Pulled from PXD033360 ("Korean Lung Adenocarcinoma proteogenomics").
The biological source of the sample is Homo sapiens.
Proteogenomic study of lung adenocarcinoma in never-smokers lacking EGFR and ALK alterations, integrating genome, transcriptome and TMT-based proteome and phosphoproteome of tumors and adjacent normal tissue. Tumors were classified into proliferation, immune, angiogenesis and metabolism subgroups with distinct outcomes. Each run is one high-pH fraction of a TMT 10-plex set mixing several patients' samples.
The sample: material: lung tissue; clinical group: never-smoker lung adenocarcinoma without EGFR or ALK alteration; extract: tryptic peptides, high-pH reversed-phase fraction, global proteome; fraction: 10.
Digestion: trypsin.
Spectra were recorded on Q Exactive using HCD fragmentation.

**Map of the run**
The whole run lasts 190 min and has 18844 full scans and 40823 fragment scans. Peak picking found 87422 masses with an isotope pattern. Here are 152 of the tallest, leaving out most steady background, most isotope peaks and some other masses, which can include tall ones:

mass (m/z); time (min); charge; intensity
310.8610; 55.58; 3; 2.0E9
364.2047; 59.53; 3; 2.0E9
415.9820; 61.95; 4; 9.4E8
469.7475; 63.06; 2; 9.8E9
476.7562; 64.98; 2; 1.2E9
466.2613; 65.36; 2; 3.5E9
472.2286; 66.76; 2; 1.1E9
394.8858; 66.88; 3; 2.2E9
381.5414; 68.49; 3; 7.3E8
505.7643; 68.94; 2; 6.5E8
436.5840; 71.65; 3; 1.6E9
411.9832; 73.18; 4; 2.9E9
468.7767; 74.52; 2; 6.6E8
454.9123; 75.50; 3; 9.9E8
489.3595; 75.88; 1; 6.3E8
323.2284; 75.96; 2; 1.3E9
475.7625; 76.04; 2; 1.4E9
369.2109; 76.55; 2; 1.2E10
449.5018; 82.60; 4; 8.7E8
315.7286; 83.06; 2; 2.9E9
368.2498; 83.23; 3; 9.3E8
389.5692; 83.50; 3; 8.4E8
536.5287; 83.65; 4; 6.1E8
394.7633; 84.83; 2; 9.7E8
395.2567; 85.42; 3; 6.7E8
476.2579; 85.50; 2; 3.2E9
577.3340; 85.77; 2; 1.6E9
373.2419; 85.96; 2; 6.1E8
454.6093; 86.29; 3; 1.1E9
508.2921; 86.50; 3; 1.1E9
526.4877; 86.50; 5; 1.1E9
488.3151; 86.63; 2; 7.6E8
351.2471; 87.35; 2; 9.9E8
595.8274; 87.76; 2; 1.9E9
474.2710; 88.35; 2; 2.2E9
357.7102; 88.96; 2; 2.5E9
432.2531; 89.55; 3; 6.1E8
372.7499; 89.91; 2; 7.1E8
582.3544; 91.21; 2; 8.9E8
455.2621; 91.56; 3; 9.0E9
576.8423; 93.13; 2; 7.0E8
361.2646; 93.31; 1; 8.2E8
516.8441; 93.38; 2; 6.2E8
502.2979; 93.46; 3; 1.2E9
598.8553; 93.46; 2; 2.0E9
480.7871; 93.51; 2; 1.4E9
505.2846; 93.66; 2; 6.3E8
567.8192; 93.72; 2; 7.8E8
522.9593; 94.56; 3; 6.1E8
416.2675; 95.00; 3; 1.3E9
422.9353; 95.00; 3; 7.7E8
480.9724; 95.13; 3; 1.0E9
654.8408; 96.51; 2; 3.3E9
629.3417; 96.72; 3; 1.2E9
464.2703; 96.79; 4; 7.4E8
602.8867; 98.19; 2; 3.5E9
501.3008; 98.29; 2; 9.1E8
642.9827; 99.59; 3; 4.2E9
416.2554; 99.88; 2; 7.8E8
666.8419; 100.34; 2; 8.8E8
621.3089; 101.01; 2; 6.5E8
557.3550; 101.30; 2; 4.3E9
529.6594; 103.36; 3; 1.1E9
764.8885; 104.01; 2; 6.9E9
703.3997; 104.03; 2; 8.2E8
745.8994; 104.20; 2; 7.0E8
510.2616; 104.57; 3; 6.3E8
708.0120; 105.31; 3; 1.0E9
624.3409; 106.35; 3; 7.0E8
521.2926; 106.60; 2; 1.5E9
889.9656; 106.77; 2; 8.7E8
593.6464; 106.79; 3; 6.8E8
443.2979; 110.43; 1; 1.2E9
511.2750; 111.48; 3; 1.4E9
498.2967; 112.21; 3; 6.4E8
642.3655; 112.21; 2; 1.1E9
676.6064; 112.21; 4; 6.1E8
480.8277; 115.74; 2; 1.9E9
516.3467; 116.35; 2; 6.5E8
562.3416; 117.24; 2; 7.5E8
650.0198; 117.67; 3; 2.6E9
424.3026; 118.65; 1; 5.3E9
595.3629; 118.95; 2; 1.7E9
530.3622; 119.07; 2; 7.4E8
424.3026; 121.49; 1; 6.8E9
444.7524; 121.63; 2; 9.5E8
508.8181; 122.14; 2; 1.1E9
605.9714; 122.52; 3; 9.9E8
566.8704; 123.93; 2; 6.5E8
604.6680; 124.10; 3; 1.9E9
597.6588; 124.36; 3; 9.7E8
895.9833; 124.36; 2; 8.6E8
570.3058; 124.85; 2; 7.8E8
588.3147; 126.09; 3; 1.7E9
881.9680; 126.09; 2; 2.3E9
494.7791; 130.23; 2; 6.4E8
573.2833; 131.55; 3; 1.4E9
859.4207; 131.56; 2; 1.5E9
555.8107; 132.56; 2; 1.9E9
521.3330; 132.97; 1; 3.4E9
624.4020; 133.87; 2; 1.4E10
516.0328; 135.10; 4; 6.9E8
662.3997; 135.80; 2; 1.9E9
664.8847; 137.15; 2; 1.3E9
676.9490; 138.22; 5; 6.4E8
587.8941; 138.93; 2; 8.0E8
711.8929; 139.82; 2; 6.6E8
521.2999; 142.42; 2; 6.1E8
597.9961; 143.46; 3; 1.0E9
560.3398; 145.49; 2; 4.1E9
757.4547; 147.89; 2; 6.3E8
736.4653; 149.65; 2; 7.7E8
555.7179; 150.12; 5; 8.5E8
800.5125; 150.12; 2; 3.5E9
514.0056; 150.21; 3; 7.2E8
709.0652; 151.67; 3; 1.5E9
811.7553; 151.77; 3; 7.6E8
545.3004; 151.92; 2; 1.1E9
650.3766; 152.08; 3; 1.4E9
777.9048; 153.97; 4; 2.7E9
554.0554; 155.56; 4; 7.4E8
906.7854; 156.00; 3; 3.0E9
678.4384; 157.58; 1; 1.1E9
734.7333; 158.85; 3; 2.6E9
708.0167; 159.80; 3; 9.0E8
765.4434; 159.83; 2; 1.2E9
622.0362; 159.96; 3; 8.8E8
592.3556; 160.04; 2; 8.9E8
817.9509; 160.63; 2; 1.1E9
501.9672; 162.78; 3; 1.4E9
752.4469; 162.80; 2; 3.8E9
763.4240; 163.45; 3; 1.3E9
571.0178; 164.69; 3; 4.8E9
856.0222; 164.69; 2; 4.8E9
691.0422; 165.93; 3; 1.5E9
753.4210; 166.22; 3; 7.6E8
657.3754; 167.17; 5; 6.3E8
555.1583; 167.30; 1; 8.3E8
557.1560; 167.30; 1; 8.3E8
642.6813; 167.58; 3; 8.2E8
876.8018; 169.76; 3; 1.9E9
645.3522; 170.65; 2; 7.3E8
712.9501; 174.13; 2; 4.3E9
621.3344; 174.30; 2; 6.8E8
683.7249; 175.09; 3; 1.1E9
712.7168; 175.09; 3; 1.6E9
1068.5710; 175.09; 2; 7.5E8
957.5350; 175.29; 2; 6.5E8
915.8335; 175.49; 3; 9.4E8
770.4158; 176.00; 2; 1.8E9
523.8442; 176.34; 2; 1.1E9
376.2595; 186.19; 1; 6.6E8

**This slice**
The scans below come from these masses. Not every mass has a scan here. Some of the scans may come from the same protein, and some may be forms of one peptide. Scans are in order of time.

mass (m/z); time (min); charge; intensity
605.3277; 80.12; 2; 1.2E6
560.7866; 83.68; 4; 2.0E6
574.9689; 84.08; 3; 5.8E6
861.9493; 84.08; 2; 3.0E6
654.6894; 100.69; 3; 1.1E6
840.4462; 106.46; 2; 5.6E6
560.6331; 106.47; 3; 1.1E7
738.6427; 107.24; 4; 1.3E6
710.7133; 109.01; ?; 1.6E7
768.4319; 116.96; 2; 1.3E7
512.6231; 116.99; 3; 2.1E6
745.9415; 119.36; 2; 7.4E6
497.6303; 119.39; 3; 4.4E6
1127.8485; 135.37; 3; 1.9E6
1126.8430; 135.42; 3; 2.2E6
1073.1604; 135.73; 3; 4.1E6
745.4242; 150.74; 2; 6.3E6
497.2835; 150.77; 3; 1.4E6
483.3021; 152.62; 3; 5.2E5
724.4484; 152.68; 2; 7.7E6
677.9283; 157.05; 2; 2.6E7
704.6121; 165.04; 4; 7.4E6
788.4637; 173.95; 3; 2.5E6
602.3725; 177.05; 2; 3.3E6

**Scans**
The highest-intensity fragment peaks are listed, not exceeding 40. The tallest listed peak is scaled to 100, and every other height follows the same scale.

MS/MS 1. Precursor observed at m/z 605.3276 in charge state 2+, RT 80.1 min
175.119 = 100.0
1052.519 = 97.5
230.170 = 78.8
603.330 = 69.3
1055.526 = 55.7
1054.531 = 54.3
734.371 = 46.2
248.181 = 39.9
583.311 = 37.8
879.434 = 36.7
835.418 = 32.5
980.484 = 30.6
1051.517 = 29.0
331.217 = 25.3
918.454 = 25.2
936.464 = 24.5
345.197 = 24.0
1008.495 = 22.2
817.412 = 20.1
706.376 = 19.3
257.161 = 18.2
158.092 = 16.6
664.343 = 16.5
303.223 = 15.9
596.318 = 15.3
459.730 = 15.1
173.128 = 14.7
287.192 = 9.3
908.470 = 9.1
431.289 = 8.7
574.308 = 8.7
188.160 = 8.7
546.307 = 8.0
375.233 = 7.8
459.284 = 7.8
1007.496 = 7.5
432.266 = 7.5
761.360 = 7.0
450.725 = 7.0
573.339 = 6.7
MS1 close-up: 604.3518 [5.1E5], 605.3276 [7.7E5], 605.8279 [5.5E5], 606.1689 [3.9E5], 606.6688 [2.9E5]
Best hit: (+229.16)-TTNGMTTVR
Match confidence: high
From: Solute carrier family 15 member 2 (SLC15A2, Q16348)
Fragment annotation:
175.119 = 100.0 y1+
1052.519 = 97.5 ?
230.170 = 78.8 cleaved tag
603.330 = 69.3 b4+
1055.526 = 55.7 ?
1054.531 = 54.3 ?
734.371 = 46.2 b5+
248.181 = 39.9 ?
583.311 = 37.8 ?
879.434 = 36.7 y8+
835.418 = 32.5 b6+
980.484 = 30.6 ?
1051.517 = 29.0 ?
331.217 = 25.3 b1+
918.454 = 25.2 b7-H2O+
936.464 = 24.5 b7+
345.197 = 24.0 ?
1008.495 = 22.2 ?
817.412 = 20.1 b6-H2O+
706.376 = 19.3 a5+
257.161 = 18.2 y2-NH3+
158.092 = 16.6 y1-NH3+
664.343 = 16.5 y6+
303.223 = 15.9 a1+
596.318 = 15.3 prec-H2O++
459.730 = 15.1 ?
173.128 = 14.7 ?
287.192 = 9.3 ?
908.470 = 9.1 a7+
431.289 = 8.7 ?
574.308 = 8.7 ?
188.160 = 8.7 ?
546.307 = 8.0 b3+
375.233 = 7.8 y3+
459.284 = 7.8 ?
1007.496 = 7.5 ?
432.266 = 7.5 b2+
761.360 = 7.0 y7-NH3+
450.725 = 7.0 ?
573.339 = 6.7 ?

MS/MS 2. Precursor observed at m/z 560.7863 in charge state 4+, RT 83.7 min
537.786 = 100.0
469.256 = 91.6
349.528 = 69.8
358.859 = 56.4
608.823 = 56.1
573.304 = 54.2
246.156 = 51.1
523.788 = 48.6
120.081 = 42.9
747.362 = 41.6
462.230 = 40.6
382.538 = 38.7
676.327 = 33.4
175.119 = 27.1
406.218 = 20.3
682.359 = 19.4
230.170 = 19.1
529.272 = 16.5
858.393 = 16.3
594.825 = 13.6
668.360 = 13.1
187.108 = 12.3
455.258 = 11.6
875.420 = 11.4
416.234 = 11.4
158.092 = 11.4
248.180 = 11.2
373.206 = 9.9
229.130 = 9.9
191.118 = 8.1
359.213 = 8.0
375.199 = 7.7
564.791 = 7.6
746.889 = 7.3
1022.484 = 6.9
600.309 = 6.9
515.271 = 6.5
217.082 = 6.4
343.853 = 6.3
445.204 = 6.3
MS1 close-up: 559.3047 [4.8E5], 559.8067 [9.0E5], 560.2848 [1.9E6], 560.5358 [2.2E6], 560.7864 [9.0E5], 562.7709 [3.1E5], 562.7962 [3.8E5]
Best hit: (+229.16)-EGPPRGNHAAFQADVSEAR at M+2
Match confidence: high
From: (3R)-3-hydroxyacyl-CoA dehydrogenase (HSD17B8, Q92506)
Fragment annotation:
537.786 = 100.0 b8++
469.256 = 91.6 b7++
349.528 = 69.8 ?
358.859 = 56.4 b8+++
608.823 = 56.1 b10++
573.304 = 54.2 b9++
246.156 = 51.1 y2+
523.788 = 48.6 ?
120.081 = 42.9 imm F
747.362 = 41.6 y7+
462.230 = 40.6 y4+
382.538 = 38.7 b9+++
676.327 = 33.4 y6+
175.119 = 27.1 y1+
406.218 = 20.3 b10+++
682.359 = 19.4 b11++
230.170 = 19.1 cleaved tag
529.272 = 16.5 b8-NH3++
858.393 = 16.3 y8-NH3+
594.825 = 13.6 ?
668.360 = 13.1 ?
187.108 = 12.3 int VS
455.258 = 11.6 ?
875.420 = 11.4 y8+
416.234 = 11.4 b2+
158.092 = 11.4 y1-NH3+
248.180 = 11.2 ?
373.206 = 9.9 ?
229.130 = 9.9 y2-NH3+
191.118 = 8.1 ?
359.213 = 8.0 b1+
375.199 = 7.7 y3+
564.791 = 7.6 b9-NH3++
746.889 = 7.3 ?
1022.484 = 6.9 y9+
600.309 = 6.9 b10-NH3++
515.271 = 6.5 ?
217.082 = 6.4 int SE
343.853 = 6.3 ?
445.204 = 6.3 y4-NH3+

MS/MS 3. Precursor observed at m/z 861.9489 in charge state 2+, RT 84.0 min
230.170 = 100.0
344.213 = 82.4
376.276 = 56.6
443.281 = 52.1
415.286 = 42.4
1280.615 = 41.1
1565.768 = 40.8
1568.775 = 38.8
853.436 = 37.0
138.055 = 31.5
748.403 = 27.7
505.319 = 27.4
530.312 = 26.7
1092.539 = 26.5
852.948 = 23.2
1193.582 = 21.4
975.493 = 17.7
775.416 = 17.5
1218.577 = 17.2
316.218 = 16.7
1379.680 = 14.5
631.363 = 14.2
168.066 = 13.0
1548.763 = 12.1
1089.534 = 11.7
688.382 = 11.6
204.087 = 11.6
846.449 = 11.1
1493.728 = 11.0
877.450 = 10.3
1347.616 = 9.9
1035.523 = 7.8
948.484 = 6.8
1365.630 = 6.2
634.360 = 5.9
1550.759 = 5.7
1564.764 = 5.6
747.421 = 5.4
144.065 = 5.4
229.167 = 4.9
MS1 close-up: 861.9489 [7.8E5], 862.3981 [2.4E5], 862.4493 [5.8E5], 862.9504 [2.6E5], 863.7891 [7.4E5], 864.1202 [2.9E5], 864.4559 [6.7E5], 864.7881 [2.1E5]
Best hit: (+229.16)-NVSTGSAENEEK(+229.16)
Match confidence: high
From: C-Jun-amino-terminal kinase-interacting protein 4 (SPAG9, O60271)
Fragment annotation:
230.170 = 100.0 cleaved tag
344.213 = 82.4 b1+
376.276 = 56.6 y1+
443.281 = 52.1 b2+
415.286 = 42.4 a2+
1280.615 = 41.1 y10+
1565.768 = 40.8 ?
1568.775 = 38.8 ?
853.436 = 37.0 prec-NH3++
138.055 = 31.5 ?
748.403 = 27.7 y4+
505.319 = 27.4 y2+
530.312 = 26.7 b3+
1092.539 = 26.5 y8+
852.948 = 23.2 prec-H2O++
1193.582 = 21.4 y9+
975.493 = 17.7 b8+
775.416 = 17.5 b6+
1218.577 = 17.2 b10+
316.218 = 16.7 a1+
1379.680 = 14.5 y11+
631.363 = 14.2 b4+
168.066 = 13.0 ?
1548.763 = 12.1 ?
1089.534 = 11.7 b9+
688.382 = 11.6 b5+
204.087 = 11.6 ?
846.449 = 11.1 b7+
1493.728 = 11.0 ?
877.450 = 10.3 y5+
1347.616 = 9.9 b11+
1035.523 = 7.8 y7+
948.484 = 6.8 y6+
1365.630 = 6.2 ?
634.360 = 5.9 y3+
1550.759 = 5.7 ?
1564.764 = 5.6 ?
747.421 = 5.4 a6+
144.065 = 5.4 ?
229.167 = 4.9 ?

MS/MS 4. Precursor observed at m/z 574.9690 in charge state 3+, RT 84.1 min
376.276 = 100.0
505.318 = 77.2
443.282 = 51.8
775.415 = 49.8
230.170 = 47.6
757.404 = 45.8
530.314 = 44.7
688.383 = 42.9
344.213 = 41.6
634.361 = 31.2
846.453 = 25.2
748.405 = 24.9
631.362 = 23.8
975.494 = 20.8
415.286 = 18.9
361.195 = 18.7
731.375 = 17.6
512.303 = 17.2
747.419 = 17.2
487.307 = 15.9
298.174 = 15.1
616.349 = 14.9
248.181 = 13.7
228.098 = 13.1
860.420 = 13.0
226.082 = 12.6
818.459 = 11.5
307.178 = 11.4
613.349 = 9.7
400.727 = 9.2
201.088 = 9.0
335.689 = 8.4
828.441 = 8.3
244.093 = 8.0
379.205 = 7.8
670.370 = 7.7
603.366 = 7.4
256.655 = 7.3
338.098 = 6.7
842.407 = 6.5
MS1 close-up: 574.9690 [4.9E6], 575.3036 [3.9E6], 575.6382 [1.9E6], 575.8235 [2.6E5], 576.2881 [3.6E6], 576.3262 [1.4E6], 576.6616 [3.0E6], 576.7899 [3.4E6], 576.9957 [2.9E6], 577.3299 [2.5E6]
Same neutral mass as scan 3, in a different charge state and at about the same time. Recurring here: that scan's b5+, b6+, b7+, b8+, y1+, y2+, y3+ and y4+.
Best hit: (+229.16)-NVSTGSAENEEK(+229.16)
Match confidence: high
From: C-Jun-amino-terminal kinase-interacting protein 4 (SPAG9, O60271)
Fragment annotation:
376.276 = 100.0 y1+
505.318 = 77.2 y2+
443.282 = 51.8 b2+
775.415 = 49.8 b6+
230.170 = 47.6 cleaved tag
757.404 = 45.8 b6-H2O+
530.314 = 44.7 b3+
688.383 = 42.9 b5+
344.213 = 41.6 b1+
634.361 = 31.2 y3+
846.453 = 25.2 b7+
748.405 = 24.9 y4+
631.362 = 23.8 b4+
975.494 = 20.8 b8+
415.286 = 18.9 a2+
361.195 = 18.7 ?
731.375 = 17.6 y4-NH3+
512.303 = 17.2 b3-H2O+
747.419 = 17.2 a6+
487.307 = 15.9 y2-H2O+
298.174 = 15.1 ?
616.349 = 14.9 y3-H2O+
248.181 = 13.7 ?
228.098 = 13.1 ?
860.420 = 13.0 y5-NH3+
226.082 = 12.6 int EN-H2O
818.459 = 11.5 a7+
307.178 = 11.4 ?
613.349 = 9.7 b4-H2O+
400.727 = 9.2 ?
201.088 = 9.0 int AE
335.689 = 8.4 ?
828.441 = 8.3 b7-H2O+
244.093 = 8.0 int EN
379.205 = 7.8 ?
670.370 = 7.7 b5-H2O+
603.366 = 7.4 a4+
256.655 = 7.3 ?
338.098 = 6.7 ?
842.407 = 6.5 ?

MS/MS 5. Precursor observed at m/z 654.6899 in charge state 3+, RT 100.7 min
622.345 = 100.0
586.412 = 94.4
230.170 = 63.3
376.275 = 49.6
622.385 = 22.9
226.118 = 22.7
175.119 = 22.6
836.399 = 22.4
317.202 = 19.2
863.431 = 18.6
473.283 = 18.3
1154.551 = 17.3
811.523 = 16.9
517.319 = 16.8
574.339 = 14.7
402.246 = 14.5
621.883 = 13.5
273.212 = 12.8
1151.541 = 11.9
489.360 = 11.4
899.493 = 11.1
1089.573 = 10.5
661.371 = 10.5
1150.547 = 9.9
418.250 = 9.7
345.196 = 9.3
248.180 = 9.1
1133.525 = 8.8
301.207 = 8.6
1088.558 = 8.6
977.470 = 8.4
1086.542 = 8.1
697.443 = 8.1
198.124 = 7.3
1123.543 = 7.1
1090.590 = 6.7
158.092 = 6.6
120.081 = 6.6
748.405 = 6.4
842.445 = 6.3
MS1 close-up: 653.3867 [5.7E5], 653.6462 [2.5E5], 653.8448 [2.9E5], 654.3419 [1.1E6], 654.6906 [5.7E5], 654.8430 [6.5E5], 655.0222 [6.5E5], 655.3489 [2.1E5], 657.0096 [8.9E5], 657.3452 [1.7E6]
Best hit: (+229.16)-STVGSSDNSSPQPLK(+229.16)
Match confidence: high
From: Doublecortin domain-containing protein 2 (DCDC2, Q9UHG0)
Fragment annotation:
622.345 = 100.0 ?
586.412 = 94.4 y3+
230.170 = 63.3 cleaved tag
376.275 = 49.6 y1+
622.385 = 22.9 ?
226.118 = 22.7 int PQ
175.119 = 22.6 ?
836.399 = 22.4 ?
317.202 = 19.2 b1+
863.431 = 18.6 b7+
473.283 = 18.3 ?
1154.551 = 17.3 ?
811.523 = 16.9 y5+
517.319 = 16.8 b3+
574.339 = 14.7 b4+
402.246 = 14.5 ?
621.883 = 13.5 ?
273.212 = 12.8 ?
1151.541 = 11.9 b10+
489.360 = 11.4 y2+
899.493 = 11.1 ?
1089.573 = 10.5 ?
661.371 = 10.5 b5+
1150.547 = 9.9 ?
418.250 = 9.7 b2+
345.196 = 9.3 ?
248.180 = 9.1 ?
1133.525 = 8.8 b10-H2O+
301.207 = 8.6 ?
1088.558 = 8.6 ?
977.470 = 8.4 b8+
1086.542 = 8.1 ?
697.443 = 8.1 y4-NH3+
198.124 = 7.3 int PQ-CO
1123.543 = 7.1 a10+
1090.590 = 6.7 ?
158.092 = 6.6 ?
120.081 = 6.6 ?
748.405 = 6.4 b6+
842.445 = 6.3 ?

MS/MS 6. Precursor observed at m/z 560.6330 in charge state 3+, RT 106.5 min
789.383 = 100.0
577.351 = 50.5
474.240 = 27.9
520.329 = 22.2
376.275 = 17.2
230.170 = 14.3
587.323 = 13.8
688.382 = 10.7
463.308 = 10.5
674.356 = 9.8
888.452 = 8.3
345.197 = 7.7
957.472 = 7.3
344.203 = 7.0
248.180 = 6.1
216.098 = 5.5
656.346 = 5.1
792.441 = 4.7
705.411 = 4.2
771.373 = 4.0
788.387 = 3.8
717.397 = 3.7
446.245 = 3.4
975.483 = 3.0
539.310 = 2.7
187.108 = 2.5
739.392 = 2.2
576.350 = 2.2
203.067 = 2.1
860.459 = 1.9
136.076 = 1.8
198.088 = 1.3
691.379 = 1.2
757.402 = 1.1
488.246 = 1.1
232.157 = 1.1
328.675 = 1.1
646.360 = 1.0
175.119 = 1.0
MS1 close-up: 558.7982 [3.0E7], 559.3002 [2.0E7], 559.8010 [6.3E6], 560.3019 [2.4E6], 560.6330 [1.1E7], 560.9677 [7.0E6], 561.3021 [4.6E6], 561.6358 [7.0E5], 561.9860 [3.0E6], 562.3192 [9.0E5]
Best hit: (+229.16)-DELSDVSQGGSK(+229.16)
Match confidence: high
From: C-Jun-amino-terminal kinase-interacting protein 4 (SPAG9, O60271)
Fragment annotation:
789.383 = 100.0 b5+
577.351 = 50.5 y4+
474.240 = 27.9 b2+
520.329 = 22.2 y3+
376.275 = 17.2 y1+
230.170 = 14.3 cleaved tag
587.323 = 13.8 b3+
688.382 = 10.7 y5-NH3+
463.308 = 10.5 y2+
674.356 = 9.8 b4+
888.452 = 8.3 b6+
345.197 = 7.7 b1+
957.472 = 7.3 b7-H2O+
344.203 = 7.0 y5-H2O++
248.180 = 6.1 ?
216.098 = 5.5 int SQ
656.346 = 5.1 b4-H2O+
792.441 = 4.7 y6+
705.411 = 4.2 y5+
771.373 = 4.0 b5-H2O+
788.387 = 3.8 ?
717.397 = 3.7 ?
446.245 = 3.4 a2+
975.483 = 3.0 b7+
539.310 = 2.7 ?
187.108 = 2.5 int VS
739.392 = 2.2 ?
576.350 = 2.2 ?
203.067 = 2.1 int SD
860.459 = 1.9 a6+
136.076 = 1.8 ?
198.088 = 1.3 int SQ-H2O
691.379 = 1.2 ?
757.402 = 1.1 ?
488.246 = 1.1 ?
232.157 = 1.1 y2++
328.675 = 1.1 ?
646.360 = 1.0 a4+
175.119 = 1.0 ?

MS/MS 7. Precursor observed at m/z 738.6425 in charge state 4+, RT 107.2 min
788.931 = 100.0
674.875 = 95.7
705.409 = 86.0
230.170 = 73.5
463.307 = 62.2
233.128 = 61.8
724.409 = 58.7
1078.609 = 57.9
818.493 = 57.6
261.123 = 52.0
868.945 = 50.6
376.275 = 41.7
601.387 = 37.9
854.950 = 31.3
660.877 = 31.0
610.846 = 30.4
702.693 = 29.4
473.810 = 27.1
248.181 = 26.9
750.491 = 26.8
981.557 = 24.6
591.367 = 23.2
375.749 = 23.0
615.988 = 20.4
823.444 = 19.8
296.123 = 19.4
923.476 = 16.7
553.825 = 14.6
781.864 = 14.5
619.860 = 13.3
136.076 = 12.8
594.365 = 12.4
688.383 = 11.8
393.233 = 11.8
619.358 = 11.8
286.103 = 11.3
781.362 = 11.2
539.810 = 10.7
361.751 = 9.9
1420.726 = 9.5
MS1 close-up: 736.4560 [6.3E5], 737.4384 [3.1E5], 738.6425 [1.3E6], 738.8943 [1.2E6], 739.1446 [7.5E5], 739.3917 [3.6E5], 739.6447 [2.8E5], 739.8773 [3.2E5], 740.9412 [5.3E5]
Best hit: (+229.16)-YK(+229.16)PVC(+57.02)NQVEC(+57.02)HPYLNQSK(+229.16)
Match confidence: high
From: Aldo-keto reductase family 1 member C4 (AKR1C4, P17516)
Fragment annotation:
788.931 = 100.0 b9++
674.875 = 95.7 b7++
705.409 = 86.0 y4+
230.170 = 73.5 cleaved tag
463.307 = 62.2 y2+
233.128 = 61.8 int PY-CO
724.409 = 58.7 b8++
1078.609 = 57.9 y7+
818.493 = 57.6 y5+
261.123 = 52.0 int PY
868.945 = 50.6 b10++
376.275 = 41.7 y1+
601.387 = 37.9 ?
854.950 = 31.3 ?
660.877 = 31.0 ?
610.846 = 30.4 b6++
702.693 = 29.4 ?
473.810 = 27.1 b4++
248.181 = 26.9 ?
750.491 = 26.8 b2+
981.557 = 24.6 y6+
591.367 = 23.2 y3+
375.749 = 23.0 b2++
615.988 = 20.4 ?
823.444 = 19.8 ?
296.123 = 19.4 ?
923.476 = 16.7 ?
553.825 = 14.6 b5++
781.864 = 14.5 ?
619.860 = 13.3 ?
136.076 = 12.8 imm Y
594.365 = 12.4 ?
688.383 = 11.8 y4-NH3+
393.233 = 11.8 b1+
619.358 = 11.8 ?
286.103 = 11.3 ?
781.362 = 11.2 ?
539.810 = 10.7 y7++
361.751 = 9.9 ?
1420.726 = 9.5 ?

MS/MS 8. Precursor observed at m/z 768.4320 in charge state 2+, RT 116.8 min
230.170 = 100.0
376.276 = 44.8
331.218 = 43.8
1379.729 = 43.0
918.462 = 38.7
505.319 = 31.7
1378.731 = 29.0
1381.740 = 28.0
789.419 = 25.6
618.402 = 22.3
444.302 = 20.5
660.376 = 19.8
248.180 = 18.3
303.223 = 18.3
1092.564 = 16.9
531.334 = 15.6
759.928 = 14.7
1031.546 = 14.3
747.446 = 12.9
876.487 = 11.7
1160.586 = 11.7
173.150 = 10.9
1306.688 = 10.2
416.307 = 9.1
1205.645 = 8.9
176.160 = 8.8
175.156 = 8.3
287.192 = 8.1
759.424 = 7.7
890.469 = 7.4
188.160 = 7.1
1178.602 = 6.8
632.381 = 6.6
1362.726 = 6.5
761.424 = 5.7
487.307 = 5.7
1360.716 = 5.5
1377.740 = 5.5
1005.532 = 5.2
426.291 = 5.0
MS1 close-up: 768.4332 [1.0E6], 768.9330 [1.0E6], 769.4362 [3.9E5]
Best hit: (+229.16)-TLSEEEIEK(+229.16)
Match confidence: high
From: Arylamine N-acetyltransferase 1 (NAT1, P18440)
Fragment annotation:
230.170 = 100.0 cleaved tag
376.276 = 44.8 y1+
331.218 = 43.8 b1+
1379.729 = 43.0 ?
918.462 = 38.7 b6+
505.319 = 31.7 y2+
1378.731 = 29.0 ?
1381.740 = 28.0 ?
789.419 = 25.6 b5+
618.402 = 22.3 y3+
444.302 = 20.5 b2+
660.376 = 19.8 b4+
248.180 = 18.3 ?
303.223 = 18.3 a1+
1092.564 = 16.9 y7+
531.334 = 15.6 b3+
759.928 = 14.7 ?
1031.546 = 14.3 b7+
747.446 = 12.9 y4+
876.487 = 11.7 y5+
1160.586 = 11.7 b8+
173.150 = 10.9 ?
1306.688 = 10.2 ?
416.307 = 9.1 a2+
1205.645 = 8.9 y8+
176.160 = 8.8 ?
175.156 = 8.3 ?
287.192 = 8.1 ?
759.424 = 7.7 prec-H2O++
890.469 = 7.4 a6+
188.160 = 7.1 ?
1178.602 = 6.8 ?
632.381 = 6.6 a4+
1362.726 = 6.5 ?
761.424 = 5.7 a5+
487.307 = 5.7 y2-H2O+
1360.716 = 5.5 ?
1377.740 = 5.5 ?
1005.532 = 5.2 y6+
426.291 = 5.0 b2-H2O+

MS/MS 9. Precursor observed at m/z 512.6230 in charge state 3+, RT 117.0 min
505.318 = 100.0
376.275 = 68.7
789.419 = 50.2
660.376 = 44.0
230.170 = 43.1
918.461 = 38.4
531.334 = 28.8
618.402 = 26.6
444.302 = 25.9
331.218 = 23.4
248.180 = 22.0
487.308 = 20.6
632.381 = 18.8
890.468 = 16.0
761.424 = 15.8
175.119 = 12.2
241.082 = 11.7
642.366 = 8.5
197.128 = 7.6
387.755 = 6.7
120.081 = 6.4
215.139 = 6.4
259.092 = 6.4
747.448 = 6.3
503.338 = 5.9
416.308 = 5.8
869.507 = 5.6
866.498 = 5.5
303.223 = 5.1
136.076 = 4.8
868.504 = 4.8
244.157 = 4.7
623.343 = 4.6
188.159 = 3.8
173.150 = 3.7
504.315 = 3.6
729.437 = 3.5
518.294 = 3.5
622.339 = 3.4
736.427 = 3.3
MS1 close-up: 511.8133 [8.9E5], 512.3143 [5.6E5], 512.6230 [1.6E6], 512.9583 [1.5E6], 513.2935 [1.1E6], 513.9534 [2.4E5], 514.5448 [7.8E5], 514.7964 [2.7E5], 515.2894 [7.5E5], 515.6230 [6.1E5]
Same neutral mass as scan 8, in a different charge state and at about the same time. Recurring here: scan 8's b3+, b4+, b5+, b6+, y1+, y2+, y3+ and y4+.
Best hit: (+229.16)-TLSEEEIEK(+229.16)
Match confidence: high
From: Arylamine N-acetyltransferase 1 (NAT1, P18440)
Fragment annotation:
505.318 = 100.0 y2+
376.275 = 68.7 y1+
789.419 = 50.2 b5+
660.376 = 44.0 b4+
230.170 = 43.1 cleaved tag
918.461 = 38.4 b6+
531.334 = 28.8 b3+
618.402 = 26.6 y3+
444.302 = 25.9 b2+
331.218 = 23.4 b1+
248.180 = 22.0 ?
487.308 = 20.6 y2-H2O+
632.381 = 18.8 a4+
890.468 = 16.0 a6+
761.424 = 15.8 a5+
175.119 = 12.2 ?
241.082 = 11.7 int EE-H2O
642.366 = 8.5 b4-H2O+
197.128 = 7.6 ?
387.755 = 6.7 ?
120.081 = 6.4 ?
215.139 = 6.4 ?
259.092 = 6.4 int EE
747.448 = 6.3 y4+
503.338 = 5.9 a3+
416.308 = 5.8 a2+
869.507 = 5.6 ?
866.498 = 5.5 ?
303.223 = 5.1 a1+
136.076 = 4.8 ?
868.504 = 4.8 ?
244.157 = 4.7 y2-H2O++
623.343 = 4.6 ?
188.159 = 3.8 ?
173.150 = 3.7 ?
504.315 = 3.6 ?
729.437 = 3.5 y4-H2O+
518.294 = 3.5 ?
622.339 = 3.4 ?
736.427 = 3.3 ?

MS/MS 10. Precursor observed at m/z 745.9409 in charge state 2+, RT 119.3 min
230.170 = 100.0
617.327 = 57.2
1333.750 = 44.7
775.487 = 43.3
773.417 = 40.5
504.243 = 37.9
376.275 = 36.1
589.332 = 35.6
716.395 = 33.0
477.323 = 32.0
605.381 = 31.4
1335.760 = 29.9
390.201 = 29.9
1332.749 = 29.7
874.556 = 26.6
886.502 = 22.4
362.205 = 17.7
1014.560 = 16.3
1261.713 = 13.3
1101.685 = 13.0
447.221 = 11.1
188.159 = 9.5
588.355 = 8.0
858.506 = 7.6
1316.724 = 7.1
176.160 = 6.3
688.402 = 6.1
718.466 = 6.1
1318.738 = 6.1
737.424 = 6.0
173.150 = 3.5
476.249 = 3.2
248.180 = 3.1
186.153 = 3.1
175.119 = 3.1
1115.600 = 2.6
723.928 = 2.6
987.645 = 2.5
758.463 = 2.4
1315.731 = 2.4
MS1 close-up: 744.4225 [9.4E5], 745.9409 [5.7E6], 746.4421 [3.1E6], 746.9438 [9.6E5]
Best hit: (+229.16)-C(+57.02)GGIVGIQTK(+229.16)
Match confidence: high
From: Gasdermin-E (GSDME, O60443)
Fragment annotation:
230.170 = 100.0 cleaved tag
617.327 = 57.2 b4+
1333.750 = 44.7 ?
775.487 = 43.3 y5+
773.417 = 40.5 b6+
504.243 = 37.9 b3+
376.275 = 36.1 y1+
589.332 = 35.6 a4+
716.395 = 33.0 b5+
477.323 = 32.0 y2+
605.381 = 31.4 y3+
1335.760 = 29.9 ?
390.201 = 29.9 b1+
1332.749 = 29.7 ?
874.556 = 26.6 y6+
886.502 = 22.4 b7+
362.205 = 17.7 a1+
1014.560 = 16.3 b8+
1261.713 = 13.3 ?
1101.685 = 13.0 y9+
447.221 = 11.1 b2+
188.159 = 9.5 ?
588.355 = 8.0 y3-NH3+
858.506 = 7.6 a7+
1316.724 = 7.1 ?
176.160 = 6.3 ?
688.402 = 6.1 a5+
718.466 = 6.1 y4+
1318.738 = 6.1 ?
737.424 = 6.0 prec-NH3++
173.150 = 3.5 ?
476.249 = 3.2 a3+
248.180 = 3.1 ?
186.153 = 3.1 ?
175.119 = 3.1 ?
1115.600 = 2.6 b9+
723.928 = 2.6 ?
987.645 = 2.5 y7+
758.463 = 2.4 y5-NH3+
1315.731 = 2.4 ?

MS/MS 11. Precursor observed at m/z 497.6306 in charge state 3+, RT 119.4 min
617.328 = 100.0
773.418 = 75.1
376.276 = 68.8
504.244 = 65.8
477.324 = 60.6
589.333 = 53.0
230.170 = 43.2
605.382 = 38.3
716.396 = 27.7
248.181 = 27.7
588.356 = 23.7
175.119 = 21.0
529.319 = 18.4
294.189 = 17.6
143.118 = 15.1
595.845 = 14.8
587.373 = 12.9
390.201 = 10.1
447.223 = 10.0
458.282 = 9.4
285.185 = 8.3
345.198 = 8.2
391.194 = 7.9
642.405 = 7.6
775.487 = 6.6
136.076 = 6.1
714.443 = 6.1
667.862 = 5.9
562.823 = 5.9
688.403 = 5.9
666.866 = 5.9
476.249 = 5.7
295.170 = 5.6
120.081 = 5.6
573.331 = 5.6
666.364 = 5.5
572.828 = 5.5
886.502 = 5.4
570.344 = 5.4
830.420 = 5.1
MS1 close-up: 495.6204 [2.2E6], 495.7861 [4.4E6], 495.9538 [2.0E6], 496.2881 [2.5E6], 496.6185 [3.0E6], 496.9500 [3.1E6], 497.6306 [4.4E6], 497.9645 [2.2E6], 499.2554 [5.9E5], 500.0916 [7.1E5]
Same neutral mass as scan 10, in a different charge state and at about the same time. The peaks in common include scan 10's b4+, b5+, b6+, b7+, y1+, y2+, y3+ and y5+.
Best hit: (+229.16)-C(+57.02)GGIVGIQTK(+229.16)
Match confidence: high
From: Gasdermin-E (GSDME, O60443)
Fragment annotation:
617.328 = 100.0 b4+
773.418 = 75.1 b6+
376.276 = 68.8 y1+
504.244 = 65.8 b3+
477.324 = 60.6 y2+
589.333 = 53.0 a4+
230.170 = 43.2 cleaved tag
605.382 = 38.3 y3+
716.396 = 27.7 b5+
248.181 = 27.7 ?
588.356 = 23.7 y3-NH3+
175.119 = 21.0 ?
529.319 = 18.4 ?
294.189 = 17.6 y3-H2O++
143.118 = 15.1 ?
595.845 = 14.8 ?
587.373 = 12.9 y3-H2O+
390.201 = 10.1 b1+
447.223 = 10.0 b2+
458.282 = 9.4 ?
285.185 = 8.3 ?
345.198 = 8.2 ?
391.194 = 7.9 ?
642.405 = 7.6 ?
775.487 = 6.6 y5+
136.076 = 6.1 ?
714.443 = 6.1 ?
667.862 = 5.9 ?
562.823 = 5.9 ?
688.403 = 5.9 a5+
666.866 = 5.9 ?
476.249 = 5.7 a3+
295.170 = 5.6 ?
120.081 = 5.6 ?
573.331 = 5.6 ?
666.364 = 5.5 ?
572.828 = 5.5 ?
886.502 = 5.4 b7+
570.344 = 5.4 ?
830.420 = 5.1 ?

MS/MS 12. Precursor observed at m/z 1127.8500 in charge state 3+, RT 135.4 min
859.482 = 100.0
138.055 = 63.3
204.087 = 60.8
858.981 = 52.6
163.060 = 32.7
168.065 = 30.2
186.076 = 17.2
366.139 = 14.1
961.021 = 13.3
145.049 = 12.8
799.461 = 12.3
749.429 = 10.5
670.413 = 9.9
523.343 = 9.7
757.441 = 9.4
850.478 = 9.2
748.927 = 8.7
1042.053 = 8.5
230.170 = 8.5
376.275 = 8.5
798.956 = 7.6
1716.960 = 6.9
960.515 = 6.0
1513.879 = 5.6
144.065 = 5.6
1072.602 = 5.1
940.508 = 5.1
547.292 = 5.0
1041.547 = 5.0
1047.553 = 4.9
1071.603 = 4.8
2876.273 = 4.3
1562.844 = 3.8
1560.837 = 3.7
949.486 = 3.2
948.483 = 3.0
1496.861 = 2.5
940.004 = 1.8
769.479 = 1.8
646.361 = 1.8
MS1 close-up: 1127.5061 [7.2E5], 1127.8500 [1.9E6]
Best hit: (+229.16)-NVSTNVFFK(+229.16) with an N-glycan of about 1867 Da, composition not settled, taking the precursor as the M+1 isotope peak
Match confidence: fairly high
From: CD109 antigen (CD109, Q6YHK3)
Fragment annotation:
859.482 = 100.0 Y1++ iso1
138.055 = 63.3 oxonium HexNAc fragment
204.087 = 60.8 oxonium HexNAc
858.981 = 52.6 Y1++
163.060 = 32.7 ?
168.065 = 30.2 oxonium HexNAc-2H2O
186.076 = 17.2 oxonium HexNAc-H2O
366.139 = 14.1 oxonium HexHexNAc
961.021 = 13.3 Y2++ iso1
145.049 = 12.8 ?
799.461 = 12.3 ?
749.429 = 10.5 ?
670.413 = 9.9 y3+
523.343 = 9.7 y2+
757.441 = 9.4 Y0++
850.478 = 9.2 ?
748.927 = 8.7 ?
1042.053 = 8.5 Y3++ iso1
230.170 = 8.5 cleaved tag
376.275 = 8.5 y1+
798.956 = 7.6 ?
1716.960 = 6.9 Y1+
960.515 = 6.0 Y2++
1513.879 = 5.6 Y0+
144.065 = 5.6 oxonium HexNAc fragment
1072.602 = 5.1 y7+ iso1
940.508 = 5.1 ?
547.292 = 5.0 ?
1041.547 = 5.0 Y3++
1047.553 = 4.9 ?
1071.603 = 4.8 y7+
2876.273 = 4.3 ?
1562.844 = 3.8 ?
1560.837 = 3.7 ?
949.486 = 3.2 ?
948.483 = 3.0 ?
1496.861 = 2.5 ?
940.004 = 1.8 ?
769.479 = 1.8 y4+
646.361 = 1.8 ?

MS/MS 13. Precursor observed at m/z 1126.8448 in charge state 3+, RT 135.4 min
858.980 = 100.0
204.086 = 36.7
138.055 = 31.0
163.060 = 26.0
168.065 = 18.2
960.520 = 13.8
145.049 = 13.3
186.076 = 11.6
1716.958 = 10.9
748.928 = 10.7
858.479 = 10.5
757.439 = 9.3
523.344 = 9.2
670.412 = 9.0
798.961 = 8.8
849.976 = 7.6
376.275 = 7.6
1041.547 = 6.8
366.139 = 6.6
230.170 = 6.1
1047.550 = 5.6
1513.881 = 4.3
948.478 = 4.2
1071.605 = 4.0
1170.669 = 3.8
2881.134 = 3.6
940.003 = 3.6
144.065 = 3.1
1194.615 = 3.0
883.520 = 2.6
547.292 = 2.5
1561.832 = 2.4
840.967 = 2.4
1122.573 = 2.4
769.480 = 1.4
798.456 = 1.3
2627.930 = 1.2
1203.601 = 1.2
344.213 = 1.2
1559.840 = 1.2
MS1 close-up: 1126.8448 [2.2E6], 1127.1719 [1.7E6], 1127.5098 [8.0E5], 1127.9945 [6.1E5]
Best hit: (+229.16)-N(+1864.63)VSTNVFFK(+229.16)
Match confidence: fairly high
From: CD109 antigen (CD109, Q6YHK3)
Fragment annotation:
858.980 = 100.0 Y1++
204.086 = 36.7 oxonium HexNAc
138.055 = 31.0 oxonium HexNAc fragment
163.060 = 26.0 ?
168.065 = 18.2 oxonium HexNAc-2H2O
960.520 = 13.8 Y2++
145.049 = 13.3 ?
186.076 = 11.6 oxonium HexNAc-H2O
1716.958 = 10.9 Y1+
748.928 = 10.7 ?
858.479 = 10.5 ?
757.439 = 9.3 Y0++
523.344 = 9.2 y2+
670.412 = 9.0 y3+
798.961 = 8.8 ?
849.976 = 7.6 ?
376.275 = 7.6 y1+
1041.547 = 6.8 Y3++
366.139 = 6.6 oxonium HexHexNAc
230.170 = 6.1 cleaved tag
1047.550 = 5.6 ?
1513.881 = 4.3 Y0+
948.478 = 4.2 ?
1071.605 = 4.0 y7+
1170.669 = 3.8 y8+
2881.134 = 3.6 ?
940.003 = 3.6 ?
144.065 = 3.1 oxonium HexNAc fragment
1194.615 = 3.0 ?
883.520 = 2.6 y5+
547.292 = 2.5 ?
1561.832 = 2.4 ?
840.967 = 2.4 ?
1122.573 = 2.4 Y4++
769.480 = 1.4 y4+
798.456 = 1.3 ?
2627.930 = 1.2 ?
1203.601 = 1.2 Y5++
344.213 = 1.2 b1+
1559.840 = 1.2 ?

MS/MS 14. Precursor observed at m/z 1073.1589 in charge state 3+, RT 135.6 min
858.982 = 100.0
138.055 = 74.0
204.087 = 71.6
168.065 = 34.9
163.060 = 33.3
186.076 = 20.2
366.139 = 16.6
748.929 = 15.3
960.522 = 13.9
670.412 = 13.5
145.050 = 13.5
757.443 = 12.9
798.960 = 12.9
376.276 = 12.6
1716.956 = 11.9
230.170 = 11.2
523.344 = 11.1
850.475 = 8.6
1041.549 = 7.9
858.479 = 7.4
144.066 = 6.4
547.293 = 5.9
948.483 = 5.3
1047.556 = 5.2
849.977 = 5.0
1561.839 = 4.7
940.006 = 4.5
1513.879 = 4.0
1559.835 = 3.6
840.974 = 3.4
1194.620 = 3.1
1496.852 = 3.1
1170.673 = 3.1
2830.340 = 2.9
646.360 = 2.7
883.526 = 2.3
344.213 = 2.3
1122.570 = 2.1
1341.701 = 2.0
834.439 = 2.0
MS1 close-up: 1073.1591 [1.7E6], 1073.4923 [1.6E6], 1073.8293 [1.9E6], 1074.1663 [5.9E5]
Best hit: (+229.16)-N(+1702.58)VSTNVFFK(+229.16) at M+1
Match confidence: fairly high
From: CD109 antigen (CD109, Q6YHK3)
Fragment annotation:
858.982 = 100.0 Y1++
138.055 = 74.0 oxonium HexNAc fragment
204.087 = 71.6 oxonium HexNAc
168.065 = 34.9 oxonium HexNAc-2H2O
163.060 = 33.3 ?
186.076 = 20.2 oxonium HexNAc-H2O
366.139 = 16.6 oxonium HexHexNAc
748.929 = 15.3 ?
960.522 = 13.9 Y2++
670.412 = 13.5 y3+
145.050 = 13.5 ?
757.443 = 12.9 Y0++
798.960 = 12.9 ?
376.276 = 12.6 y1+
1716.956 = 11.9 Y1+
230.170 = 11.2 cleaved tag
523.344 = 11.1 y2+
850.475 = 8.6 ?
1041.549 = 7.9 Y3++
858.479 = 7.4 ?
144.066 = 6.4 oxonium HexNAc fragment
547.293 = 5.9 ?
948.483 = 5.3 ?
1047.556 = 5.2 ?
849.977 = 5.0 ?
1561.839 = 4.7 ?
940.006 = 4.5 ?
1513.879 = 4.0 Y0+
1559.835 = 3.6 ?
840.974 = 3.4 ?
1194.620 = 3.1 ?
1496.852 = 3.1 ?
1170.673 = 3.1 y8+
2830.340 = 2.9 ?
646.360 = 2.7 ?
883.526 = 2.3 y5+
344.213 = 2.3 b1+
1122.570 = 2.1 Y4++
1341.701 = 2.0 ?
834.439 = 2.0 ?

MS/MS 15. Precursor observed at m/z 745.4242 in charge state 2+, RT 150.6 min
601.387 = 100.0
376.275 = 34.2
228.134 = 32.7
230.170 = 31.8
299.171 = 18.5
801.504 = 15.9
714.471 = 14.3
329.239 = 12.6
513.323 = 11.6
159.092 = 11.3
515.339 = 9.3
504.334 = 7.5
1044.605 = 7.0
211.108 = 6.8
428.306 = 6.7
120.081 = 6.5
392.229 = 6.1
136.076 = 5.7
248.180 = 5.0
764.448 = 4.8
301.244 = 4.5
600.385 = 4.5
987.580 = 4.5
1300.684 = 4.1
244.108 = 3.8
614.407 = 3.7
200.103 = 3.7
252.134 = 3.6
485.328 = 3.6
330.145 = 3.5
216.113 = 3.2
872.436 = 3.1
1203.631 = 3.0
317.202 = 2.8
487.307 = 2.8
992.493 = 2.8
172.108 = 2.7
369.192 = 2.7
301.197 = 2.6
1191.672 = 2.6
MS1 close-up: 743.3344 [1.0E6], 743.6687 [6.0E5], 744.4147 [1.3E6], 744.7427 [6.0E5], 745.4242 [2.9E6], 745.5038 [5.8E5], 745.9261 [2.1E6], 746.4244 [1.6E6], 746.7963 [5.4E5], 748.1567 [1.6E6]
Best hit: VQAFGWSLPQK(+229.16)
Match confidence: high
From: C-Jun-amino-terminal kinase-interacting protein 4 (SPAG9, O60271)
Fragment annotation:
601.387 = 100.0 y3+
376.275 = 34.2 y1+
228.134 = 32.7 b2+
230.170 = 31.8 cleaved tag
299.171 = 18.5 b3+
801.504 = 15.9 y5+
714.471 = 14.3 y4+
329.239 = 12.6 ?
513.323 = 11.6 ?
159.092 = 11.3 imm W
515.339 = 9.3 ?
504.334 = 7.5 y2+
1044.605 = 7.0 y7+
211.108 = 6.8 b2-NH3+
428.306 = 6.7 ?
120.081 = 6.5 imm F
392.229 = 6.1 ?
136.076 = 5.7 ?
248.180 = 5.0 ?
764.448 = 4.8 ?
301.244 = 4.5 ?
600.385 = 4.5 ?
987.580 = 4.5 y6+
1300.684 = 4.1 ?
244.108 = 3.8 int GW
614.407 = 3.7 ?
200.103 = 3.7 int QA
252.134 = 3.6 ?
485.328 = 3.6 ?
330.145 = 3.5 ?
216.113 = 3.2 int GW-CO
872.436 = 3.1 b8-NH3+
1203.631 = 3.0 ?
317.202 = 2.8 ?
487.307 = 2.8 y2-NH3+
992.493 = 2.8 ?
172.108 = 2.7 int QA-CO
369.192 = 2.7 ?
301.197 = 2.6 ?
1191.672 = 2.6 y8+

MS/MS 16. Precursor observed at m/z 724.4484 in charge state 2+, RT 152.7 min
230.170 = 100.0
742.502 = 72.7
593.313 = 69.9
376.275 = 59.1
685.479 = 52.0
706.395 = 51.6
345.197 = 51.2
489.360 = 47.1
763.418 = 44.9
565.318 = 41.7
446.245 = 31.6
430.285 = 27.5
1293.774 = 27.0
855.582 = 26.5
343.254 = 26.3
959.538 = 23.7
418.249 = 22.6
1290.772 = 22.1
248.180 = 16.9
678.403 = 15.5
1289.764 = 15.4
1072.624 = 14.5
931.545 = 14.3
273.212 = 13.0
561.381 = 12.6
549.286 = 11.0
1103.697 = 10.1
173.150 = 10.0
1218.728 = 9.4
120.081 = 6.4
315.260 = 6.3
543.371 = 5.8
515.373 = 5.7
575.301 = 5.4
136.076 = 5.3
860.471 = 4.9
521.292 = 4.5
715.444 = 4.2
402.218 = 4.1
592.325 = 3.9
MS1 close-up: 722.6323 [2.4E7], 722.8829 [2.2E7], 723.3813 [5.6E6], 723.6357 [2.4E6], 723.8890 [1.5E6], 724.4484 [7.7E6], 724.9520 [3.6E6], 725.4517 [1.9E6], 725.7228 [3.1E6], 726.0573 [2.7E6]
Best hit: (+229.16)-DTFLGPVLK(+229.16)
Match confidence: high
From: Nucleolar complex protein 2 homolog (NOC2L, Q9Y3T9)
Fragment annotation:
230.170 = 100.0 cleaved tag
742.502 = 72.7 y5+
593.313 = 69.9 b3+
376.275 = 59.1 y1+
685.479 = 52.0 y4+
706.395 = 51.6 b4+
345.197 = 51.2 b1+
489.360 = 47.1 y2+
763.418 = 44.9 b5+
565.318 = 41.7 a3+
446.245 = 31.6 b2+
430.285 = 27.5 ?
1293.774 = 27.0 ?
855.582 = 26.5 y6+
343.254 = 26.3 ?
959.538 = 23.7 b7+
418.249 = 22.6 a2+
1290.772 = 22.1 ?
248.180 = 16.9 ?
678.403 = 15.5 a4+
1289.764 = 15.4 ?
1072.624 = 14.5 b8+
931.545 = 14.3 a7+
273.212 = 13.0 ?
561.381 = 12.6 ?
549.286 = 11.0 ?
1103.697 = 10.1 y8+
173.150 = 10.0 ?
1218.728 = 9.4 ?
120.081 = 6.4 imm F
315.260 = 6.3 ?
543.371 = 5.8 ?
515.373 = 5.7 ?
575.301 = 5.4 b3-H2O+
136.076 = 5.3 ?
860.471 = 4.9 b6+
521.292 = 4.5 ?
715.444 = 4.2 prec-H2O++
402.218 = 4.1 ?
592.325 = 3.9 ?

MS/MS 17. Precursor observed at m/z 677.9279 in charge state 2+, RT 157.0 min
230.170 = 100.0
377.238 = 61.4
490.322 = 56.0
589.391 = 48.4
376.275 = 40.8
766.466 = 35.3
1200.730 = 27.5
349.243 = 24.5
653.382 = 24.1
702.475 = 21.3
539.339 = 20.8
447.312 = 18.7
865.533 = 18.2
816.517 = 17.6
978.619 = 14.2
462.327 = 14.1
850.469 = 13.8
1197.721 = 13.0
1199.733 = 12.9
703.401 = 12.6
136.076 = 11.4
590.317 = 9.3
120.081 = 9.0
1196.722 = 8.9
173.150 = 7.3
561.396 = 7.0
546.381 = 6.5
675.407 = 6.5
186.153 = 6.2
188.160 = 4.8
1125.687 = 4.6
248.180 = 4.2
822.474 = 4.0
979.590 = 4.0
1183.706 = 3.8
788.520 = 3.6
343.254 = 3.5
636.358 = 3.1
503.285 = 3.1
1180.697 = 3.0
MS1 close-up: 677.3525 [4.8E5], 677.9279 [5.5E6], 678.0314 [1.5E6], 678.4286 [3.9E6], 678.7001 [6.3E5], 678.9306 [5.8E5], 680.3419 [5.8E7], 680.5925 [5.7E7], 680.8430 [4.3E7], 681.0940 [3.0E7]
Best hit: (+229.16)-FLVLNYK(+229.16)
Match confidence: high
From: Prostaglandin reductase 2 (PTGR2, Q8N8N7)
Fragment annotation:
230.170 = 100.0 cleaved tag
377.238 = 61.4 b1+
490.322 = 56.0 b2+
589.391 = 48.4 b3+
376.275 = 40.8 y1+
766.466 = 35.3 y4+
1200.730 = 27.5 ?
349.243 = 24.5 a1+
653.382 = 24.1 y3+
702.475 = 21.3 b4+
539.339 = 20.8 y2+
447.312 = 18.7 ?
865.533 = 18.2 y5+
816.517 = 17.6 b5+
978.619 = 14.2 y6+
462.327 = 14.1 a2+
850.469 = 13.8 ?
1197.721 = 13.0 ?
1199.733 = 12.9 ?
703.401 = 12.6 ?
136.076 = 11.4 imm Y
590.317 = 9.3 ?
120.081 = 9.0 imm F
1196.722 = 8.9 ?
173.150 = 7.3 ?
561.396 = 7.0 a3+
546.381 = 6.5 ?
675.407 = 6.5 ?
186.153 = 6.2 ?
188.160 = 4.8 ?
1125.687 = 4.6 ?
248.180 = 4.2 ?
822.474 = 4.0 ?
979.590 = 4.0 ?
1183.706 = 3.8 ?
788.520 = 3.6 a5+
343.254 = 3.5 ?
636.358 = 3.1 y3-NH3+
503.285 = 3.1 ?
1180.697 = 3.0 ?
Looks chimeric with: (+229.16)-LC(+57.02)SLFYTNEEVAK(+229.16), 3+, precursor 678.03. Ions: y2+ 447.312, b2+ 503.285, y3+ 546.381, b3+ 590.317, b4+ 703.401, b5+ 850.469

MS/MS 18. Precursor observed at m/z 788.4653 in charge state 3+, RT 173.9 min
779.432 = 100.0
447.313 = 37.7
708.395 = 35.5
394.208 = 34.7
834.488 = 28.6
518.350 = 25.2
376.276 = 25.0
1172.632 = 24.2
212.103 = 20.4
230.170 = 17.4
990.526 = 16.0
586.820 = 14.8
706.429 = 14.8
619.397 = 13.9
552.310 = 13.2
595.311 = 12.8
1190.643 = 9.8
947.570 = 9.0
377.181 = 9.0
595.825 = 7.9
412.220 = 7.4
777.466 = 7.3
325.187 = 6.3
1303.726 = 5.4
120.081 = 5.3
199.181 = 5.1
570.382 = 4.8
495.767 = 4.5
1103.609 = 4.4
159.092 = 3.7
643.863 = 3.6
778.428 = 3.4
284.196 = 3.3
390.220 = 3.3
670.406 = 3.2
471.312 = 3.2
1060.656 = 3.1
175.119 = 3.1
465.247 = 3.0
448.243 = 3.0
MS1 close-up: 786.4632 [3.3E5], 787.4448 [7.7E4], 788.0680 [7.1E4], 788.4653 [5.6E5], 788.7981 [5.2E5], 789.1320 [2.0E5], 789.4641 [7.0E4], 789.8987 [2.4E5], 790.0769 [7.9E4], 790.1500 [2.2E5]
Best hit: (+229.16)-MSFIAPNLSIIIGASTAAK(+229.16)
Match confidence: high
From: U4/U6 small nuclear ribonucleoprotein Prp31 (PRPF31, Q8WWY3)
Fragment annotation:
779.432 = 100.0 b5+
447.313 = 37.7 y2+
708.395 = 35.5 b4+
394.208 = 34.7 ?
834.488 = 28.6 y7+
518.350 = 25.2 y3+
376.276 = 25.0 y1+
1172.632 = 24.2 b9-H2O+
212.103 = 20.4 int PN
230.170 = 17.4 cleaved tag
990.526 = 16.0 b7+
586.820 = 14.8 ?
706.429 = 14.8 y5+
619.397 = 13.9 y4+
552.310 = 13.2 ?
595.311 = 12.8 b3+
1190.643 = 9.8 b9+
947.570 = 9.0 y8+
377.181 = 9.0 ?
595.825 = 7.9 ?
412.220 = 7.4 int PNLS
777.466 = 7.3 y6+
325.187 = 6.3 int PNL
1303.726 = 5.4 b10+
120.081 = 5.3 imm F
199.181 = 5.1 ?
570.382 = 4.8 ?
495.767 = 4.5 ?
1103.609 = 4.4 b8+
159.092 = 3.7 ?
643.863 = 3.6 ?
778.428 = 3.4 ?
284.196 = 3.3 int IIG
390.220 = 3.3 ?
670.406 = 3.2 ?
471.312 = 3.2 ?
1060.656 = 3.1 y9+
175.119 = 3.1 ?
465.247 = 3.0 ?
448.243 = 3.0 b2+

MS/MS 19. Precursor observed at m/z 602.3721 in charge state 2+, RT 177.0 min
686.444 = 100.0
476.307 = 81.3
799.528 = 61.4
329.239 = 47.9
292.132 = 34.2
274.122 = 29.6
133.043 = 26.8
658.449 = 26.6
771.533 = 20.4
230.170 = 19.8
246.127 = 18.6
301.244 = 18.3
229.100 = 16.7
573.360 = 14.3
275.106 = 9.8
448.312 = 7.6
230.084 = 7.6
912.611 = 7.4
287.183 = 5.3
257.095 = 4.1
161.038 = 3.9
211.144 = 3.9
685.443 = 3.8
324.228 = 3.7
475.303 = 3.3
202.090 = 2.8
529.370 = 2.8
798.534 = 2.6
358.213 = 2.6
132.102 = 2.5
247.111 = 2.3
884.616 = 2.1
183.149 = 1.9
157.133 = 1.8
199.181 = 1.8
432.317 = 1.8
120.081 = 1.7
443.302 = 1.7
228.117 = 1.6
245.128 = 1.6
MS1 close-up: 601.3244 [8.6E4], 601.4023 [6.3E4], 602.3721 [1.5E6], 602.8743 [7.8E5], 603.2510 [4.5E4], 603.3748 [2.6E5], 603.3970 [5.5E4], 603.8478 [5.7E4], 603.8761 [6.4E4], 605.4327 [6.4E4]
Best hit: (+229.16)-VFPLLLC(+57.02)I
Match confidence: high
From: Gasdermin-E (GSDME, O60443)
Fragment annotation:
686.444 = 100.0 b4+
476.307 = 81.3 b2+
799.528 = 61.4 b5+
329.239 = 47.9 b1+
292.132 = 34.2 y2+
274.122 = 29.6 y2-H2O+
133.043 = 26.8 imm C(cam)
658.449 = 26.6 a4+
771.533 = 20.4 a5+
230.170 = 19.8 cleaved tag
246.127 = 18.6 ?
301.244 = 18.3 a1+
229.100 = 16.7 ?
573.360 = 14.3 b3+
275.106 = 9.8 ?
448.312 = 7.6 a2+
230.084 = 7.6 ?
912.611 = 7.4 b6+
287.183 = 5.3 ?
257.095 = 4.1 ?
161.038 = 3.9 ?
211.144 = 3.9 int PL
685.443 = 3.8 ?
324.228 = 3.7 int PLL
475.303 = 3.3 ?
202.090 = 2.8 ?
529.370 = 2.8 ?
798.534 = 2.6 ?
358.213 = 2.6 int FPL
132.102 = 2.5 y1+
247.111 = 2.3 ?
884.616 = 2.1 a6+
183.149 = 1.9 int PL-CO
157.133 = 1.8 ?
199.181 = 1.8 ?
432.317 = 1.8 ?
120.081 = 1.7 imm F
443.302 = 1.7 ?
228.117 = 1.6 ?
245.128 = 1.6 int FP

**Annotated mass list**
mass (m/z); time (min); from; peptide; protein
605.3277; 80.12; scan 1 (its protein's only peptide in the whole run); (+229.16)-TTNGMTTVR; SLC15A2 (rests on one peptide)
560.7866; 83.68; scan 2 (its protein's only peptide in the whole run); (+229.16)-EGPPRGNHAAFQADVSEAR at M+2; HSD17B8 (rests on one peptide)
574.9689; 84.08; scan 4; (+229.16)-NVSTGSAENEEK(+229.16); SPAG9
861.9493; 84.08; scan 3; (+229.16)-NVSTGSAENEEK(+229.16); SPAG9
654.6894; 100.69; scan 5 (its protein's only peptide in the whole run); (+229.16)-STVGSSDNSSPQPLK(+229.16); DCDC2 (rests on one peptide)
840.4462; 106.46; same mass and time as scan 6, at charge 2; (+229.16)-DELSDVSQGGSK(+229.16); SPAG9
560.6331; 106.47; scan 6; (+229.16)-DELSDVSQGGSK(+229.16); SPAG9
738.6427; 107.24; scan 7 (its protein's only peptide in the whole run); (+229.16)-YK(+229.16)PVC(+57.02)NQVEC(+57.02)HPYLNQSK(+229.16); AKR1C4 (rests on one peptide)
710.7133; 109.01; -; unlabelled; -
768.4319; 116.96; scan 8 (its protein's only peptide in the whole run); (+229.16)-TLSEEEIEK(+229.16); NAT1 (rests on one peptide)
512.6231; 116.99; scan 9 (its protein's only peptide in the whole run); (+229.16)-TLSEEEIEK(+229.16); NAT1 (rests on one peptide)
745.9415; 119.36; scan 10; (+229.16)-C(+57.02)GGIVGIQTK(+229.16); GSDME
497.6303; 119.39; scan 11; (+229.16)-C(+57.02)GGIVGIQTK(+229.16); GSDME
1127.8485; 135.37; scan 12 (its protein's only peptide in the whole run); (+229.16)-NVSTNVFFK(+229.16) with an N-glycan of about 1867 Da, composition not settled, taking the precursor as the M+1 isotope peak; CD109 (rests on one peptide)
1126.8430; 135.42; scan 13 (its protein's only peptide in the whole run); (+229.16)-N(+1864.63)VSTNVFFK(+229.16); CD109 (rests on one peptide)
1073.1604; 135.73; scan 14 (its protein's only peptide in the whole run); (+229.16)-N(+1702.58)VSTNVFFK(+229.16) at M+1; CD109 (rests on one peptide)
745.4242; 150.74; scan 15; VQAFGWSLPQK(+229.16); SPAG9
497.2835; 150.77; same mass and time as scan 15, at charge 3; VQAFGWSLPQK(+229.16); SPAG9
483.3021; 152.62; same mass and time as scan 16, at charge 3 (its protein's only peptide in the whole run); (+229.16)-DTFLGPVLK(+229.16); NOC2L (rests on one peptide)
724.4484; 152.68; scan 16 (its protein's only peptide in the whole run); (+229.16)-DTFLGPVLK(+229.16); NOC2L (rests on one peptide)
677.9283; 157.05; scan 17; (+229.16)-FLVLNYK(+229.16); PTGR2
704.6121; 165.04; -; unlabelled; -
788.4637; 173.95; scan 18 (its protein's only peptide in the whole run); (+229.16)-MSFIAPNLSIIIGASTAAK(+229.16); PRPF31 (rests on one peptide)
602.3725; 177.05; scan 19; (+229.16)-VFPLLLC(+57.02)I; GSDME

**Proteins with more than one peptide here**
- Scans 3, 4, 6 and 15: 3 peptides of C-Jun-amino-terminal kinase-interacting protein 4 (SPAG9, O60271). These scans cover residues 262-273, 327-338 and 643-653 of its 1321 residues.
- Scans 10, 11 and 19: 2 peptides of Gasdermin-E (GSDME, O60443). These scans cover residues 180-189 and 476-483 of its 496 residues.